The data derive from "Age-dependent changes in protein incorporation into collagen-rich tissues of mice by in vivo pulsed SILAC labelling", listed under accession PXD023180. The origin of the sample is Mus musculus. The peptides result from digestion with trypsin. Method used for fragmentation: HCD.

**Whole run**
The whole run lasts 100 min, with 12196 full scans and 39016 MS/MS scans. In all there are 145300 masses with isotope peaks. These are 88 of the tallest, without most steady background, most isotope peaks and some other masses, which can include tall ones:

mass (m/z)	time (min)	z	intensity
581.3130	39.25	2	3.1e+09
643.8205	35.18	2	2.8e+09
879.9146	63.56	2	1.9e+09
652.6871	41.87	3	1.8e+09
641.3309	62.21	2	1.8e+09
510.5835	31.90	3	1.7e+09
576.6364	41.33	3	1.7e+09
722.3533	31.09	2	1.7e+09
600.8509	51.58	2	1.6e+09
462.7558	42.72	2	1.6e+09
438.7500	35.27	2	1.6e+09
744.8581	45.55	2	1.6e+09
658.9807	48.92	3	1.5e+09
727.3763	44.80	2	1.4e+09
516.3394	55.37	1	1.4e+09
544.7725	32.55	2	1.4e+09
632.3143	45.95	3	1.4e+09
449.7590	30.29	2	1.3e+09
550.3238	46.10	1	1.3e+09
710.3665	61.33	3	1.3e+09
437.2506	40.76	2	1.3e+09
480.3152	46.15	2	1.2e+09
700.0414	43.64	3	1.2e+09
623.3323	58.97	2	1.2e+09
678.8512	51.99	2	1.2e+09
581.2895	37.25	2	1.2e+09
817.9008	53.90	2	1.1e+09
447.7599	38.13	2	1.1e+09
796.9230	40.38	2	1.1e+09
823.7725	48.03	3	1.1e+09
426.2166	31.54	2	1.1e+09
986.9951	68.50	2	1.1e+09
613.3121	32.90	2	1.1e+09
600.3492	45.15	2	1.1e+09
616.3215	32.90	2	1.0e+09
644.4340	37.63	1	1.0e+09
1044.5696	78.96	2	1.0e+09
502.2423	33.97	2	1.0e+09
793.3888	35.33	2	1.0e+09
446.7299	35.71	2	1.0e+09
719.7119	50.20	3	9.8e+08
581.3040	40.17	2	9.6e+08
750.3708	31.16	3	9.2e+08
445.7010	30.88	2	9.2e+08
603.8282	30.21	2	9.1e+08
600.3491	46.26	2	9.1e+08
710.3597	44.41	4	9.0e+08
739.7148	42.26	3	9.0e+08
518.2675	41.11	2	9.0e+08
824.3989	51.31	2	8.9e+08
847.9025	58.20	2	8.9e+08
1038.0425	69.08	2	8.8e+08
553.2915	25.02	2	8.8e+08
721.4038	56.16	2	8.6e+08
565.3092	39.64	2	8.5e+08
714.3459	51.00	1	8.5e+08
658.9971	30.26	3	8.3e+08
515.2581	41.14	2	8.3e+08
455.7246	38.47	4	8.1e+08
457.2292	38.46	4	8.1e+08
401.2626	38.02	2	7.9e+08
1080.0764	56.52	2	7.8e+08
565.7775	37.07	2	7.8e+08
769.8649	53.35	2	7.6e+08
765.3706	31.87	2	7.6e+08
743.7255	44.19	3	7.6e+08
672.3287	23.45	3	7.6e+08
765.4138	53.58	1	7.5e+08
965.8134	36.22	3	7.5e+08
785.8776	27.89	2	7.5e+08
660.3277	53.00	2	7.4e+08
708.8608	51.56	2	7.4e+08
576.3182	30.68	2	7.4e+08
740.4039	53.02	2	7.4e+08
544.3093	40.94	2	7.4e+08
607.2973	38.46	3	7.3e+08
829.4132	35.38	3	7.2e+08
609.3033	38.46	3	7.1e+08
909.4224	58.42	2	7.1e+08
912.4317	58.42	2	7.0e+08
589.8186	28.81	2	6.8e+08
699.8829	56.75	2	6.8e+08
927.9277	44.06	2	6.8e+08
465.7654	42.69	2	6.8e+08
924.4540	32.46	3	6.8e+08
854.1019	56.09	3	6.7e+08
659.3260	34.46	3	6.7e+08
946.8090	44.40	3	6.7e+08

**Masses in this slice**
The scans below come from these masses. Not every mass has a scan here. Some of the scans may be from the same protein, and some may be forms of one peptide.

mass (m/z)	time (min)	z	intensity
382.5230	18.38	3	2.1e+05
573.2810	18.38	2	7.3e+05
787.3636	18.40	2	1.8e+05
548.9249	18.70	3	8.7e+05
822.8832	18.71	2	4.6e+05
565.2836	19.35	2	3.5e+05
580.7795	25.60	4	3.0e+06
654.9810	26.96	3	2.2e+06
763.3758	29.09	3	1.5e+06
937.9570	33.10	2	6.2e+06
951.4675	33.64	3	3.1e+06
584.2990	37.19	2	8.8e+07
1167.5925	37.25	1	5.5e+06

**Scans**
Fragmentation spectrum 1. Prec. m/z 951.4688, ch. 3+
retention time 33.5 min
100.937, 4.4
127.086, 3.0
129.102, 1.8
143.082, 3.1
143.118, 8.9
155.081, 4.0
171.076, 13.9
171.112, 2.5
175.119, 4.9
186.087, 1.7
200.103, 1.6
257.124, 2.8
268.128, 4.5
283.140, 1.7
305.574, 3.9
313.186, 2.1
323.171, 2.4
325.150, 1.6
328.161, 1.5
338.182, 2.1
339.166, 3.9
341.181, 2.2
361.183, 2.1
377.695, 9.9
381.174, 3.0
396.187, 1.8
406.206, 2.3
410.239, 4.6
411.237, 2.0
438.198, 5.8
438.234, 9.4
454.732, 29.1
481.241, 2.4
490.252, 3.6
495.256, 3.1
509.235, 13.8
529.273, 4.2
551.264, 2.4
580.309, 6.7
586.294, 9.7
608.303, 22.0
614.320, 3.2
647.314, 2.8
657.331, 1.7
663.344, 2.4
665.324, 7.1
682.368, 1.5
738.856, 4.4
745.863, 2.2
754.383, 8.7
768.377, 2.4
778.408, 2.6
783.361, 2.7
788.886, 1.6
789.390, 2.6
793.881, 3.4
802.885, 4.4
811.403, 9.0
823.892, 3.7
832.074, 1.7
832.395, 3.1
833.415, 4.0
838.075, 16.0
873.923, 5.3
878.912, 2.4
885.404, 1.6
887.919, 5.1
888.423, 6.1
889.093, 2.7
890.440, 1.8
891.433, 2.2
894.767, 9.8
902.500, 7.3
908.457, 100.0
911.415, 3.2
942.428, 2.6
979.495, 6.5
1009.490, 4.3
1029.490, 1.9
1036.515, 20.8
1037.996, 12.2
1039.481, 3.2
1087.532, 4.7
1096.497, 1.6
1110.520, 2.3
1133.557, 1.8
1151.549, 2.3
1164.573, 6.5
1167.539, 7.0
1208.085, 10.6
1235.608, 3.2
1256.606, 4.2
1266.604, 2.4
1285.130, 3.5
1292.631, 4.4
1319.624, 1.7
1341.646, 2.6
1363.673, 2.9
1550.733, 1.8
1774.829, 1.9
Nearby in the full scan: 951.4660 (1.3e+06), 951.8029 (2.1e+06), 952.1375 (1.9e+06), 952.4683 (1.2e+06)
Proposed sequence: GLP[Oxidation]GPP[Oxidation]GAVGPAGKDGEAGAQGAPGPAGPAGER
How sure: 75%
Explained peaks: y10 (908.46); y10(2+) (454.73); b7 (608.30); y12 (1036.52); internal P[Oxidation]G (171.08); internal P[Oxidation]GPP[Oxidation]GA (509.24); y24(2+) (1038.00); y28(2+) (1208.09); y8(2+) (377.70); y31(3+) (894.77); y6 (586.29); b5 (438.23); y9 (811.40); a2 (143.12); y8 (754.38); a7 (580.31); y13 (1164.57); y11 (979.50); y20-NH3(2+) (888.42); internal P[Oxidation]GPP[Oxidation]G (438.20); y20-H2O(2+) (887.92); y1 (175.12); y25(2+) (1087.53); a5 (410.24); internal P[Oxidation]GP (268.13); y15 (1292.63); y23(2+) (1009.49); y5 (529.27); y29(2+) (1256.61); internal GP (155.08); internal PP[Oxidation]GA (339.17); y11(2+) (490.25); y30(2+) (1285.13); y14 (1235.61); internal P[Oxidation]G-CO (143.08); internal PP[Oxidation]GAVG (495.26); internal P[Oxidation]GPP[Oxidation] (381.17); internal GP-CO (127.09); y16 (1363.67); internal GAQ (257.12); y31(2+) (1341.65); b9 (778.41); b2 (171.11); y11-H2O(2+) (481.24); b4-H2O (323.17); b31-NH3(2+) (1266.60); y9(2+) (406.21); y10-NH3 (891.43); b4 (341.18); y3 (361.18); a4 (313.19); y20-H2O (1774.83); y24-NH3(2+) (1029.49); y10-H2O (890.44); y7 (657.33); internal GPAG (283.14); internal QG (186.09); internal GPP[Oxidation]G (325.15); internal AQ (200.10); internal AGAQ (328.16)

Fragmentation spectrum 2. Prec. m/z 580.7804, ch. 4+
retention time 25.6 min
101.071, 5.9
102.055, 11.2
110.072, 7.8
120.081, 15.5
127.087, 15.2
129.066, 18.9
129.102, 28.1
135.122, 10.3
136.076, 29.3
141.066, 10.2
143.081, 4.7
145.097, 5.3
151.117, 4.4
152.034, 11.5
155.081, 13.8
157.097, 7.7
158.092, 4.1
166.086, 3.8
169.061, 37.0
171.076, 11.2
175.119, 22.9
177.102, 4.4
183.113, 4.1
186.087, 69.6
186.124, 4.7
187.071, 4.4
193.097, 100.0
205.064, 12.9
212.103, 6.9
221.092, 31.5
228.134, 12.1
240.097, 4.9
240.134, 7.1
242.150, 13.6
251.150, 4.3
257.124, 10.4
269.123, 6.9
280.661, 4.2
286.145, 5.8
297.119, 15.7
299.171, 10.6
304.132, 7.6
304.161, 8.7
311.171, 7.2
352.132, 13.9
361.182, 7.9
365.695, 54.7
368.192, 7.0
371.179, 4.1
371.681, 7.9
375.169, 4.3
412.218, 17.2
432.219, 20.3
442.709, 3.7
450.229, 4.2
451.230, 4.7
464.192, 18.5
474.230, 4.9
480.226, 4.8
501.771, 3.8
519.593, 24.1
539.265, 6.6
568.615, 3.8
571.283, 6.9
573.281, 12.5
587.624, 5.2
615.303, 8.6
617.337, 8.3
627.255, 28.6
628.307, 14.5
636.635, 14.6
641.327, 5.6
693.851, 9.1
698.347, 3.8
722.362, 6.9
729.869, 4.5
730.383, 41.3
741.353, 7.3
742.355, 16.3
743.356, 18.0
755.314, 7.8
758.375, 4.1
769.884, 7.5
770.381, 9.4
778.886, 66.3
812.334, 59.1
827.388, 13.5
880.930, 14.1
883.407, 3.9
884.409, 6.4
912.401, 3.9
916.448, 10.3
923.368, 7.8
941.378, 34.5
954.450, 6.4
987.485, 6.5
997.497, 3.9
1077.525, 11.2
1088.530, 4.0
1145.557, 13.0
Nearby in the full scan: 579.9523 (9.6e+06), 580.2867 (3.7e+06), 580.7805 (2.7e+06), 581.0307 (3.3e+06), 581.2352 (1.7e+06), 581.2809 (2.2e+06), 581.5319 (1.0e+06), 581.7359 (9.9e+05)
Proposed sequence: GQAGVM[Oxidation]GFP[Oxidation]GP[Oxidation]KGTAGEP[Oxidation]GKAGER
How sure: 75%
Explained peaks: b2 (186.09); y16(2+) (778.89); y7(2+) (365.70); y7 (730.38); b2-NH3 (169.06); y16(3+) (519.59); y1 (175.12); y4 (432.22); internal P[Oxidation]GP[Oxidation]K (412.22); b4-NH3 (297.12); immonium F (120.08); y19(3+) (636.64); y18(2+) (880.93); internal M[Oxidation]GF (352.13); y12 (1145.56); y12(2+) (573.28); internal AGV (228.13); immonium E (102.06); internal GP[Oxidation]K (299.17); b3 (257.12); y9 (916.45); y16-H2O(2+) M+1 (770.38); y14(2+) (693.85); y2 (304.16); y6 (617.34); y3 (361.18); internal GVM[Oxidation] (304.13); y16-H2O(2+) (769.88); y15(2+) (722.36); y10 (987.49); y19(2+) (954.45); immonium Q (101.07); y18(3+) (587.62); b3-NH3 (240.10); internal AGVM[Oxidation] (375.17); y5(2+) (280.66); a2 (158.09); y11 (1088.53); y17(3+) (568.62)

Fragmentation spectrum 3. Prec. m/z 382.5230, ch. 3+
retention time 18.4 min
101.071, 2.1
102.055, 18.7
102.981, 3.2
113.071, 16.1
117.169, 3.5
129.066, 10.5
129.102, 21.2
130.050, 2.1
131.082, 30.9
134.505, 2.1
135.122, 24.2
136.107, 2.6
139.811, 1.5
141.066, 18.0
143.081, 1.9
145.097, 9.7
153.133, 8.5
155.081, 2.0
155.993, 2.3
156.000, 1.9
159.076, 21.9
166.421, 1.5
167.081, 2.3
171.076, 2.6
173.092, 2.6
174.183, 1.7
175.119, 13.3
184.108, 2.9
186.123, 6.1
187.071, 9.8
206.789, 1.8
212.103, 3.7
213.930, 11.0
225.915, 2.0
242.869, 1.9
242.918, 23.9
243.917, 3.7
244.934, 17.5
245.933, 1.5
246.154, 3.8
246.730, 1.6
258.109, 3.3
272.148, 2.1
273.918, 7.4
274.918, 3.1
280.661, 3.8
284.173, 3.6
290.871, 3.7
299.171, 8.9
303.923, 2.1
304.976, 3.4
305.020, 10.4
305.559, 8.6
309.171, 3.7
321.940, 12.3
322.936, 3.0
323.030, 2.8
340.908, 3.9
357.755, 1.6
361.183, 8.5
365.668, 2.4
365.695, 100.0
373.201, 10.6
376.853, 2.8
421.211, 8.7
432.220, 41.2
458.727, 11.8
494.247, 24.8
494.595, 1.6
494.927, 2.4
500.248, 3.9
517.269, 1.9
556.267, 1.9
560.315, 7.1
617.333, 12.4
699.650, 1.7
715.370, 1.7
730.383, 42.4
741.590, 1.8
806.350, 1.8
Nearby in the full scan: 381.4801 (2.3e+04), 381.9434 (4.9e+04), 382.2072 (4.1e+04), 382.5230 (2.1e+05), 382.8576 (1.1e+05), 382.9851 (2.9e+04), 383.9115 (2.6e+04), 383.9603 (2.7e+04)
Proposed sequence: GTAGEP[Oxidation]GKAGER
How sure: 90%
Explained peaks: y7(2+) (365.70); y7 (730.38); y4 (432.22); a2 (131.08); y10(2+) (494.25); b2 (159.08); immonium E (102.06); b2-H2O (141.07); y1 (175.12); y6 (617.33); y9(2+) (458.73); internal AG (129.07); internal GE (187.07); internal TA-CO (145.10); internal P[Oxidation]GK (299.17); y8-H2O(2+) (421.21); y3 (361.18); y5 (560.32); internal GK (186.12); y5(2+) (280.66); y6(2+) (309.17); b3-H2O (212.10); internal AGE (258.11); internal TA (173.09); internal P[Oxidation]G (171.08); y5-NH3(2+) (272.15); internal AG-CO (101.07); internal TA-H2O (155.08); internal P[Oxidation]G-CO (143.08)

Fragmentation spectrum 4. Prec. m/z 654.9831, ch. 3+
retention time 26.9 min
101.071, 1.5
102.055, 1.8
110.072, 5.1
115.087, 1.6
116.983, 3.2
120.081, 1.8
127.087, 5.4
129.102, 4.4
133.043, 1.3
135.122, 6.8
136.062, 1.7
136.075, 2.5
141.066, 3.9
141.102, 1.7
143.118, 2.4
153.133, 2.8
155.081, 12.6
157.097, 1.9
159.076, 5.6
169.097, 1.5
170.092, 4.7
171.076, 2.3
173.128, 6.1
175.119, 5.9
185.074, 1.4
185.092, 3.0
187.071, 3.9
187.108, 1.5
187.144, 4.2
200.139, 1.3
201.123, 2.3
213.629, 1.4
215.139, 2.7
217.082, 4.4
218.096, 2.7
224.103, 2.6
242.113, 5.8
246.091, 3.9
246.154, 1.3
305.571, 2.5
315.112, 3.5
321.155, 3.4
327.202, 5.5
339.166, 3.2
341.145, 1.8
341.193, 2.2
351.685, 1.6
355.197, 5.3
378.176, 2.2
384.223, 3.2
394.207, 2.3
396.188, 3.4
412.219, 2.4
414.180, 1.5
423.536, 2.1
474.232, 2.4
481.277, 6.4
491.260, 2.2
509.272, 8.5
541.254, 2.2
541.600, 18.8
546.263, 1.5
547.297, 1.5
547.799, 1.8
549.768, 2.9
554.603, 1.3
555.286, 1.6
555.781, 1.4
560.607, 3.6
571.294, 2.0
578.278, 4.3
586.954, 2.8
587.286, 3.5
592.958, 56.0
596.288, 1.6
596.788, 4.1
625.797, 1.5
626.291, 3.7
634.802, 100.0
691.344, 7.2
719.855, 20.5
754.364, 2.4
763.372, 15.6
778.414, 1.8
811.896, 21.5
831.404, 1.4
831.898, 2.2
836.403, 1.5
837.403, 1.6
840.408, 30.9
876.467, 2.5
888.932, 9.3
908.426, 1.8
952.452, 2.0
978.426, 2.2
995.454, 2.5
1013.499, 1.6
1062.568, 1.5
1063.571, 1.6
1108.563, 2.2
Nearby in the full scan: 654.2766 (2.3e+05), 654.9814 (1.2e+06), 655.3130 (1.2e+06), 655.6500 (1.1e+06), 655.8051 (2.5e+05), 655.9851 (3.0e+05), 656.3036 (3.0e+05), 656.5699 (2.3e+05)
Proposed sequence: GEPGPSGLP[Oxidation]GPP[Oxidation]GERGGP[Oxidation]GSR
How sure: 70%
Explained peaks: y13(2+) (634.80); y19(3+) (592.96); y18(2+) (840.41); y17(2+) (811.90); y15(2+) (719.86); y16(2+) (763.37); internal PG (155.08); y19(2+) (888.93); internal PGPSGL (509.27); y14(2+) (691.34); y1 (175.12); internal GPS (242.11); a2 (159.08); internal PG-CO (127.09); internal PSGL (355.20); y12(2+) (578.28); b2 (187.07); y13-NH3(2+) (626.29); y18(3+) (560.61); internal PGPSG (396.19); internal PGPS (339.17); internal PS (185.09); y11(2+) (549.77); internal GPS-H2O (224.10); y16-H2O(2+) (754.36); internal P[Oxidation]G (171.08); y18-NH3(2+) (831.90); y11-NH3(2+) (541.25); internal PS-CO (157.10); immonium E (102.06); b4 (341.15); y7(2+) (351.69); y13-H2O(2+) (625.80); y6 (546.26); y8 (831.40)

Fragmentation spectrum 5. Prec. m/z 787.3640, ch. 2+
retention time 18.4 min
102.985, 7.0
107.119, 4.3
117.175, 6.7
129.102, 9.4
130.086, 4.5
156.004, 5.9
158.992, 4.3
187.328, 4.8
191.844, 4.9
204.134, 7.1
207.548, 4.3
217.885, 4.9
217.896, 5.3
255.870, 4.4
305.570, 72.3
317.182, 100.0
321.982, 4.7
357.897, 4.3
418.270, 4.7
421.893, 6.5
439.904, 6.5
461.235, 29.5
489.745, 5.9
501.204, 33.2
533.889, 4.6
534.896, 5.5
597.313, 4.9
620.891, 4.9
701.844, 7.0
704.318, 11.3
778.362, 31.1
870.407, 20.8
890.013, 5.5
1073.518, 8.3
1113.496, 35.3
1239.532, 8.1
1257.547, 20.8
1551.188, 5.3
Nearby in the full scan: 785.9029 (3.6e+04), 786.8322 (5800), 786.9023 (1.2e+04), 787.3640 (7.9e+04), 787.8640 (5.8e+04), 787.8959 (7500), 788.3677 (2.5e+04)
Proposed sequence: GDRGDAGP[Oxidation]KGADGSP[Oxidation]GK
How sure: 30%
Explained peaks: y3 (317.18); b12 (1113.50); b5 (501.20); p-H2O(2+) (778.36); y5 (461.24); b9 (870.41); b14 (1257.55); y8 (704.32); y1-H2O (129.10); y12 (1073.52); b14-H2O (1239.53); y2 (204.13); y1-NH3 (130.09)

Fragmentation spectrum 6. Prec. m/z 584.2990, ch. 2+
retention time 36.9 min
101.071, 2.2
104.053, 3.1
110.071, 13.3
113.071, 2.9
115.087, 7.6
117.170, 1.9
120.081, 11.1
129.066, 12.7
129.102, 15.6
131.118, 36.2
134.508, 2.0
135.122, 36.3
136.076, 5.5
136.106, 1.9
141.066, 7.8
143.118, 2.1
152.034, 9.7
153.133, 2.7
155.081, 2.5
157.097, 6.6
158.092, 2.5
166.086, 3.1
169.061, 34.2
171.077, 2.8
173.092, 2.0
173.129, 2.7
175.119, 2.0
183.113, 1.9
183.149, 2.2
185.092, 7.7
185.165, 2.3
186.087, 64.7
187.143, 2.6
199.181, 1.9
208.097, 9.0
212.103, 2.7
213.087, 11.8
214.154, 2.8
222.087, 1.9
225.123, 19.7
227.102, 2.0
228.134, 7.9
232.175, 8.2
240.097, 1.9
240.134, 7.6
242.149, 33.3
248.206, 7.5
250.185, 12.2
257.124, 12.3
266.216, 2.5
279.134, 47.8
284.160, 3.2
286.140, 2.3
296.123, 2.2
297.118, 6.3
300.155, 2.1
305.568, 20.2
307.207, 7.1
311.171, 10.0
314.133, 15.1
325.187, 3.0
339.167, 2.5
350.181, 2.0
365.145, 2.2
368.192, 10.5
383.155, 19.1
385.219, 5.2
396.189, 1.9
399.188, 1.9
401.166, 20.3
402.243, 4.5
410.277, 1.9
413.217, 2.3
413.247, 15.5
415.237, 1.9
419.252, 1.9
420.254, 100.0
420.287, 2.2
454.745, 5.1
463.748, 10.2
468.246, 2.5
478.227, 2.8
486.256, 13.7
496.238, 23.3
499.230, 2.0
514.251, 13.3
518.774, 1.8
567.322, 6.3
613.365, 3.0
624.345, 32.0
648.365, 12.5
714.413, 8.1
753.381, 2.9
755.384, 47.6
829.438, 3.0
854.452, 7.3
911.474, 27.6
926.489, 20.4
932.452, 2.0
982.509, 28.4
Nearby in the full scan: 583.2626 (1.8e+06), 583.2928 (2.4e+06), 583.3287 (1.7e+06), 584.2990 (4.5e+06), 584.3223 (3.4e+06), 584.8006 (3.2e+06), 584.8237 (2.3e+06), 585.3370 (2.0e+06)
Proposed sequence: GQAGVMGFP[Oxidation]GPK[Label:13C(6)]
How sure: 99%
Explained peaks: y4 (420.25); b2 (186.09); y7 (755.38); y1-H2O (135.12); b2-NH3 (169.06); y6 (624.35); y10 (982.51); y9 (911.47); b3 (257.12); y2 (250.19); immonium F (120.08); y2-H2O (232.18); internal AGV (228.13); y8 (854.45); y3 (307.21); b4-NH3 (297.12); y5 (567.32); a5 (385.22); y4-H2O (402.24); immonium M (104.05); y1 (153.13); a2 (158.09); b5 (413.22); immonium Q (101.07); y1-NH3 (136.11); b3-NH3 (240.10); b5-NH3 (396.19)

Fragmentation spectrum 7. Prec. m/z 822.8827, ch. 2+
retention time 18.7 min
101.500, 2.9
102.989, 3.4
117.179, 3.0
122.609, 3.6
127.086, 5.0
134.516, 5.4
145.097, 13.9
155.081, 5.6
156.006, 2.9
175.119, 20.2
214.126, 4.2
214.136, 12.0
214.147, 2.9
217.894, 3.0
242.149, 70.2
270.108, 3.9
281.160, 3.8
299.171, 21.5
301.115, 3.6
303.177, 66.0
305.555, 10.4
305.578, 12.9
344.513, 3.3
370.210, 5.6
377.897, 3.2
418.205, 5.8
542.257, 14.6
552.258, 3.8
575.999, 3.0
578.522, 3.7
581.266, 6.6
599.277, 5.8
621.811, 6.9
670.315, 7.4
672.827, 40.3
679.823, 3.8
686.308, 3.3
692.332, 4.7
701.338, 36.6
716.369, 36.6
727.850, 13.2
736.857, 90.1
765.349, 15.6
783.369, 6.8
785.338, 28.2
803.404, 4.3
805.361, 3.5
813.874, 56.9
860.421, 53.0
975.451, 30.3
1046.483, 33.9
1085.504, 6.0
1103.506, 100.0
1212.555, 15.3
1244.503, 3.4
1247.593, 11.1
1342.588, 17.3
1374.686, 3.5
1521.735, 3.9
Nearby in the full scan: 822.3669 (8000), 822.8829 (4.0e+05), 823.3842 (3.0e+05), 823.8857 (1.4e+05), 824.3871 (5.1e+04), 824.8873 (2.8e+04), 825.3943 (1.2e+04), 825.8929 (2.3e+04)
Proposed sequence: GDAGP[Oxidation]KGADGSP[Oxidation]GKDGAR
How sure: 50%
Explained peaks: y12 (1103.51); y16(2+) (736.86); internal P[Oxidation]K (242.15); y3 (303.18); p-H2O(2+) (813.87); y9 (860.42); y14(2+) (672.83); y7 (716.37); y15(2+) (701.34); y11 (1046.48); y10 (975.45); b9 (785.34); internal GP[Oxidation]K (299.17); y1 (175.12); b15 (1342.59); b6 (542.26); y16-H2O(2+) (727.85); b8 (670.32); b7-H2O (581.27); y12-H2O (1085.50); b7 (599.28); y4 (418.21); internal AGP[Oxidation]K (370.21); y15-H2O(2+) (692.33); y8 (803.40); y12(2+) (552.26); b4 (301.12)

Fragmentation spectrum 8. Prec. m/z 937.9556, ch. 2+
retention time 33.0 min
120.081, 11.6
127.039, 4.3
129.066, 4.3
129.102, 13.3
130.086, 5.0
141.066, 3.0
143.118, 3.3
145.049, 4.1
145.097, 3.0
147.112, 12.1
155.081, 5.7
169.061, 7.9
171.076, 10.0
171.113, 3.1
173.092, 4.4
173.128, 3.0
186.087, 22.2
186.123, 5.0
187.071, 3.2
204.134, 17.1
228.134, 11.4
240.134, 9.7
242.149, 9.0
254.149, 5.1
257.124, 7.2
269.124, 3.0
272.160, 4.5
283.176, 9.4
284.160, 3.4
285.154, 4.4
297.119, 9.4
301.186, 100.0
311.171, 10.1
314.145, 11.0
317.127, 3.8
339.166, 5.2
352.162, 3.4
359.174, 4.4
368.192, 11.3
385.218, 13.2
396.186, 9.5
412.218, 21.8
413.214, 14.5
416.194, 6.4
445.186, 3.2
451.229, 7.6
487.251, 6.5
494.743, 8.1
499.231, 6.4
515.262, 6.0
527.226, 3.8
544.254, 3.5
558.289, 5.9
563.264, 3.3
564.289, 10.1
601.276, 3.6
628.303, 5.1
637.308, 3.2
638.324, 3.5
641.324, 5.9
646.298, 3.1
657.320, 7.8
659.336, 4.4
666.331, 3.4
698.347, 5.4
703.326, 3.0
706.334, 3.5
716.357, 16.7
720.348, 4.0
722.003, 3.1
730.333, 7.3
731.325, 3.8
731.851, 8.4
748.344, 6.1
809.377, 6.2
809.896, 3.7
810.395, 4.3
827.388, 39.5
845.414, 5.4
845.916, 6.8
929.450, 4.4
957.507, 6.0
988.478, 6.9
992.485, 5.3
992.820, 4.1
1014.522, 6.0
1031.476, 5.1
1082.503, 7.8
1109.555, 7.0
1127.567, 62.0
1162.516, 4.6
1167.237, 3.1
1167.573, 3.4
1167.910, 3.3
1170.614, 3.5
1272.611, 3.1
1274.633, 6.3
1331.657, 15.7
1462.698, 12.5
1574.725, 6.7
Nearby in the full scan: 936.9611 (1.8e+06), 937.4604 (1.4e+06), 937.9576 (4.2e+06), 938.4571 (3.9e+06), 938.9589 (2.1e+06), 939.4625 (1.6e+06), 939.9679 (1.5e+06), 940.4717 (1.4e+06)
Against scan 6, this peptide measures about 707.31 Da heavier. Recurring here: that scan's b2, b3 and b5. Shifted by that mass: that scan's y2 to 957.51 (y10 here), y3 to 1014.52 (y11 here), y4 to 1127.57 (y12 here), y5 to 1274.63 (y13 here), y6 to 1331.66 (y14 here).
Proposed sequence: GQAGVMGFP[Oxidation]GP[Oxidation]KGTAGEPGK
How sure: 75%
Explained peaks: y3 (301.19); y12 (1127.57); b18-H2O(2+) (827.39); b2 (186.09); y4-H2O (412.22); y2 (204.13); y8 (716.36); y14 (1331.66); b5 (413.21); y1-H2O (129.10); a5 (385.22); y15 (1462.70); y1 (147.11); immonium F (120.08); internal AGV (228.13); b4 (314.15); y12(2+) (564.29); internal P[Oxidation]G (171.08); b5-NH3 (396.19); b4-NH3 (297.12); y3-H2O (283.18); internal P[Oxidation]K (242.15); y15(2+) (731.85); b2-NH3 (169.06); b8-H2O (730.33); b3 (257.12); y12-H2O (1109.56); y18(2+) M+1 (845.92); b17 (1574.73); y5 (487.25); y13 (1274.63); b8 (748.34); y10 (957.51); y11 (1014.52); y7-H2O (641.32); y6 (558.29); internal PG (155.08); y18(2+) (845.41); y8-H2O (698.35); y1-NH3 (130.09); y2-H2O (186.12); y7 (659.34); p-NH3(2+) (929.45); internal TA (173.09); internal AGVM (359.17); internal AG (129.07); y17(2+) M+1 (810.40); a8 (720.35); b6-NH3 (527.23); y17(2+) (809.90); b7 (601.28); b6 (544.25); y14(2+) (666.33); y3-NH3 (284.16); internal GE (187.07); internal TA-CO (145.10)

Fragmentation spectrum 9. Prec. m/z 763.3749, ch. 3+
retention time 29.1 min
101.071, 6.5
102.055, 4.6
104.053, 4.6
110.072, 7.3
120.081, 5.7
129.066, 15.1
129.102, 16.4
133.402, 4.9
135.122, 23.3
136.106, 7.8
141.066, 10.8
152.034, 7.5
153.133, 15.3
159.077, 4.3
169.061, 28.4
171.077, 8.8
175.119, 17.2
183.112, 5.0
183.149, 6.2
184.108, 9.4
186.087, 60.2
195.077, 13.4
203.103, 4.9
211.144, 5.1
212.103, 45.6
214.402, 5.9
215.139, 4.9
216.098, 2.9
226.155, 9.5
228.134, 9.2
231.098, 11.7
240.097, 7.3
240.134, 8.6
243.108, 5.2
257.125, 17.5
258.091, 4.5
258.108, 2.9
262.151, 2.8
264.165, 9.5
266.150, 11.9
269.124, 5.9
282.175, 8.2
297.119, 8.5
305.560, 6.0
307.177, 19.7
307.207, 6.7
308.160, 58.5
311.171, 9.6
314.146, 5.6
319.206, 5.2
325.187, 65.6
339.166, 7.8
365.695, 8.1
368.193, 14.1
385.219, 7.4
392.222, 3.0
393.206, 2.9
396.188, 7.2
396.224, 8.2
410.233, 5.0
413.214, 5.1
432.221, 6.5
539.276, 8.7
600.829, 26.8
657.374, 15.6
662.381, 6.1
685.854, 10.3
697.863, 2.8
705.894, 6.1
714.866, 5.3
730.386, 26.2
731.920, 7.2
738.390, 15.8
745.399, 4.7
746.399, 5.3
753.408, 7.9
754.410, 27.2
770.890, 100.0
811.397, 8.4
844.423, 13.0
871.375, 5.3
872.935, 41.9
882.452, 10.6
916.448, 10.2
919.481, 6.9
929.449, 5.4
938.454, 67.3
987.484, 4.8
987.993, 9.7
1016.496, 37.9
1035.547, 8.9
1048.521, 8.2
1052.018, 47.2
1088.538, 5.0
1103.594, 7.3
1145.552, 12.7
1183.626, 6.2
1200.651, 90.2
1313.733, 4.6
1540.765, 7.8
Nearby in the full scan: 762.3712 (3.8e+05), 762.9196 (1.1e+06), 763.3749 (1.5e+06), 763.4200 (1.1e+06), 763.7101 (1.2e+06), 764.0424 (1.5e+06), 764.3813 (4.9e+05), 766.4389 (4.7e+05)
Relative to scan 3, the neutral mass is about 1142.56 Da heavier. The peaks in common include scan 3's y1, y4, y7 and y7(2+).
Proposed sequence: GQAGVMGFP[Oxidation]GPKGTAGEP[Oxidation]GKAGER
How sure: 75%
Explained peaks: y16(2+) (770.89); y19(2+) (938.45); b2 (186.09); y22(2+) (1052.02); y18(2+) (872.94); y21(2+) (1016.50); b2-NH3 (169.06); y7 (730.39); b3 (257.13); y1 (175.12); internal AG (129.07); y17(2+) (844.42); y12 (1145.55); internal GT-H2O (141.07); y14(2+) (685.85); y9 (916.45); y20(2+) (987.99); internal PK (226.16); internal AGV (228.13); internal P[Oxidation]G (171.08); b4-NH3 (297.12); internal P[Oxidation]GPK (396.22); y7(2+) (365.70); y16 (1540.77); a5 (385.22); b3-NH3 (240.10); b5-NH3 (396.19); immonium Q (101.07); y4 (432.22); immonium F (120.08); b4 (314.15); y19-H2O(2+) (929.45); b5 (413.21); y11 (1088.54); y10 (987.48); immonium M (104.05); immonium E (102.06); internal GT (159.08); internal AGE (258.11)

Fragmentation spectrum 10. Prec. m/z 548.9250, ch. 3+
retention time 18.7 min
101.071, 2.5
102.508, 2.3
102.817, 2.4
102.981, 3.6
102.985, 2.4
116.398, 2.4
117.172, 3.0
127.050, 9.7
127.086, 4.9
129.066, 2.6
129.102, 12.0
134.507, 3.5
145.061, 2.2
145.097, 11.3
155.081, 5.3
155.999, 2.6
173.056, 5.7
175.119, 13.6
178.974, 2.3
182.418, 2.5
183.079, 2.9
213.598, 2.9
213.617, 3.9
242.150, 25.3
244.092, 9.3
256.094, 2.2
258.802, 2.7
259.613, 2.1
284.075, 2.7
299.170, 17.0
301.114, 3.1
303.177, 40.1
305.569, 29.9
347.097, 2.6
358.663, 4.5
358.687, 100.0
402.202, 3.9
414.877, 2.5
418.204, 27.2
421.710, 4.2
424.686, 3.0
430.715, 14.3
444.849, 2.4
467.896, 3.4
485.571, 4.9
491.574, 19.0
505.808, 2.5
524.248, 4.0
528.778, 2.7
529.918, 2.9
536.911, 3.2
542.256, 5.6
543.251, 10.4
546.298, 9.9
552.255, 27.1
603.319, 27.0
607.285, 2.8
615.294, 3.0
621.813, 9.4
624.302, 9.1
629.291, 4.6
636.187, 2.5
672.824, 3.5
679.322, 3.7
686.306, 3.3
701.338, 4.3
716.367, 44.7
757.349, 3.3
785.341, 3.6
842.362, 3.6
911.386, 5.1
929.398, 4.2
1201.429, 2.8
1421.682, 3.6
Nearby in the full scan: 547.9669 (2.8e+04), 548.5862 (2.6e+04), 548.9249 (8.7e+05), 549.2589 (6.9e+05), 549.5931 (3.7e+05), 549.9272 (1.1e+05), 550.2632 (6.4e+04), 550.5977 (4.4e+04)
Proposed sequence: GDAGP[Oxidation]KGADGSP[Oxidation]GKDGAR
How sure: 60%
Explained peaks: y7(2+) (358.69); y7 (716.37); y3 (303.18); y4 (418.20); y12(2+) (552.26); y6 (603.32); internal P[Oxidation]K (242.15); y16(3+) (491.57); internal GP[Oxidation]K (299.17); y9(2+) (430.72); y1 (175.12); p-NH3(3+) (543.25); y5 (546.30); b3 (244.09); b2 (173.06); b6 (542.26); b11-H2O (911.39); y15(2+) (701.34); y9-H2O(2+) (421.71); b11 (929.40); b6-H2O (524.25); y8(2+) (402.20); b10 (842.36); b9 (785.34); y14(2+) (672.82); y15(3+) (467.90); a9 (757.35); b4 (301.11); y17(3+) (529.92); internal AG (129.07); internal AG-CO (101.07); a2 (145.06)

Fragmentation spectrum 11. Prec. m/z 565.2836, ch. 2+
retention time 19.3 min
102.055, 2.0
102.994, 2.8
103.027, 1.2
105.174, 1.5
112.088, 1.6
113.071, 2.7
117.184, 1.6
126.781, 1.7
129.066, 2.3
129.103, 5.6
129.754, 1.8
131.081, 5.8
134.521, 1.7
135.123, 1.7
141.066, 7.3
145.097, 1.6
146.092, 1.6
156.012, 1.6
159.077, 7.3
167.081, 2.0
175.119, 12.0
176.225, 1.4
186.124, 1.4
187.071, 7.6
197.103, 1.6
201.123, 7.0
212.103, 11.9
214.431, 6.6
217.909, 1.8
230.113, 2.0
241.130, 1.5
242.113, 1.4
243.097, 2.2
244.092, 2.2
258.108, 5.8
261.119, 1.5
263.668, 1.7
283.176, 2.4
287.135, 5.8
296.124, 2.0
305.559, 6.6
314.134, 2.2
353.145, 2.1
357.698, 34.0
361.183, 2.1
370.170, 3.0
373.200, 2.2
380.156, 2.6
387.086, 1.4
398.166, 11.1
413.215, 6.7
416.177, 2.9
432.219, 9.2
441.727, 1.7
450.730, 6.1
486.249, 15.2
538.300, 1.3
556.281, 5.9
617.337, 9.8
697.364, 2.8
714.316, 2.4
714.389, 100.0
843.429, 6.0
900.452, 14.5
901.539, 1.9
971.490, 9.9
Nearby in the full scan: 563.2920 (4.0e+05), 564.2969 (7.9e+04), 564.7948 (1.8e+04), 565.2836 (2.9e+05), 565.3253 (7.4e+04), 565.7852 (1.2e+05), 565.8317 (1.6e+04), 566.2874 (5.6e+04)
Against scan 3, the neutral mass is about 15.99 Da lighter. Shared peaks include that scan's b2, y1, y3, y4 and y6. Moved by the same mass, divided by the ion's charge: scan 3's y7 to 714.39, y7(2+) to 357.70, y9(2+) to 450.73, y10(2+) to 486.25.
Proposed sequence: GTAGEPGKAGER
How sure: 99%
Explained peaks: y7 (714.39); y7(2+) (357.70); y10(2+) (486.25); y9 (900.45); y1 (175.12); b3-H2O (212.10); b5-H2O (398.17); y10 (971.49); y6 (617.34); y4 (432.22); internal GE (187.07); b2 (159.08); b2-H2O (141.07); y8-H2O(2+) (413.22); y9(2+) (450.73); y8 (843.43); p-H2O(2+) (556.28); b4 (287.14); internal AGE (258.11); a2 (131.08); b5 (416.18); y7-NH3 (697.36); internal PGK (283.18); internal AG (129.07); y3 (361.18); b3 (230.11); immonium E (102.06); y9-H2O(2+) (441.73); immonium R-NH3 (112.09); internal GK (186.12)

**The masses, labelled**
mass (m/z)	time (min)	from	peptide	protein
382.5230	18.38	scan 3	GTAGEP[Oxidation]GKAGER	Col1a1
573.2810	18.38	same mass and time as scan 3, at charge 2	GTAGEP[Oxidation]GKAGER	Col1a1
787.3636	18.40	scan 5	GDRGDAGP[Oxidation]KGADGSP[Oxidation]GK (only a guess)	Col1a1, if the peptide is right
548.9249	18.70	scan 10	GDAGP[Oxidation]KGADGSP[Oxidation]GKDGAR (uncertain)	Col1a1, if the peptide is right
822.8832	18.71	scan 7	GDAGP[Oxidation]KGADGSP[Oxidation]GKDGAR (uncertain)	Col1a1, if the peptide is right
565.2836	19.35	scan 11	GTAGEPGKAGER	Col1a1
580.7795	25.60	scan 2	GQAGVM[Oxidation]GFP[Oxidation]GP[Oxidation]KGTAGEP[Oxidation]GKAGER (uncertain)	Col1a1, if the peptide is right
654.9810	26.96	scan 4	GEPGPSGLP[Oxidation]GPP[Oxidation]GERGGP[Oxidation]GSR (uncertain)	Col1a1, if the peptide is right
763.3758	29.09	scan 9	GQAGVMGFP[Oxidation]GPKGTAGEP[Oxidation]GKAGER (uncertain)	Col1a1, if the peptide is right
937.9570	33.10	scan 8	GQAGVMGFP[Oxidation]GP[Oxidation]KGTAGEPGK (uncertain)	Col1a1, if the peptide is right
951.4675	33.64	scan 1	GLP[Oxidation]GPP[Oxidation]GAVGPAGKDGEAGAQGAPGPAGPAGER (uncertain)	Col1a1, if the peptide is right
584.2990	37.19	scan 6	GQAGVMGFP[Oxidation]GPK[Label:13C(6)]	Col1a1
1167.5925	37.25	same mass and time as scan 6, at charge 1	GQAGVMGFP[Oxidation]GPK[Label:13C(6)]	Col1a1

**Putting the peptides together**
- Scans 3, 6 and 11: 2 peptides of Collagen alpha-1(I) chain (Col1a1, P11087). These scans cover residues 564-587 of its 1453 residues. Scans 1, 2, 4, 5, 7, 8, 9 and 10 may belong here too.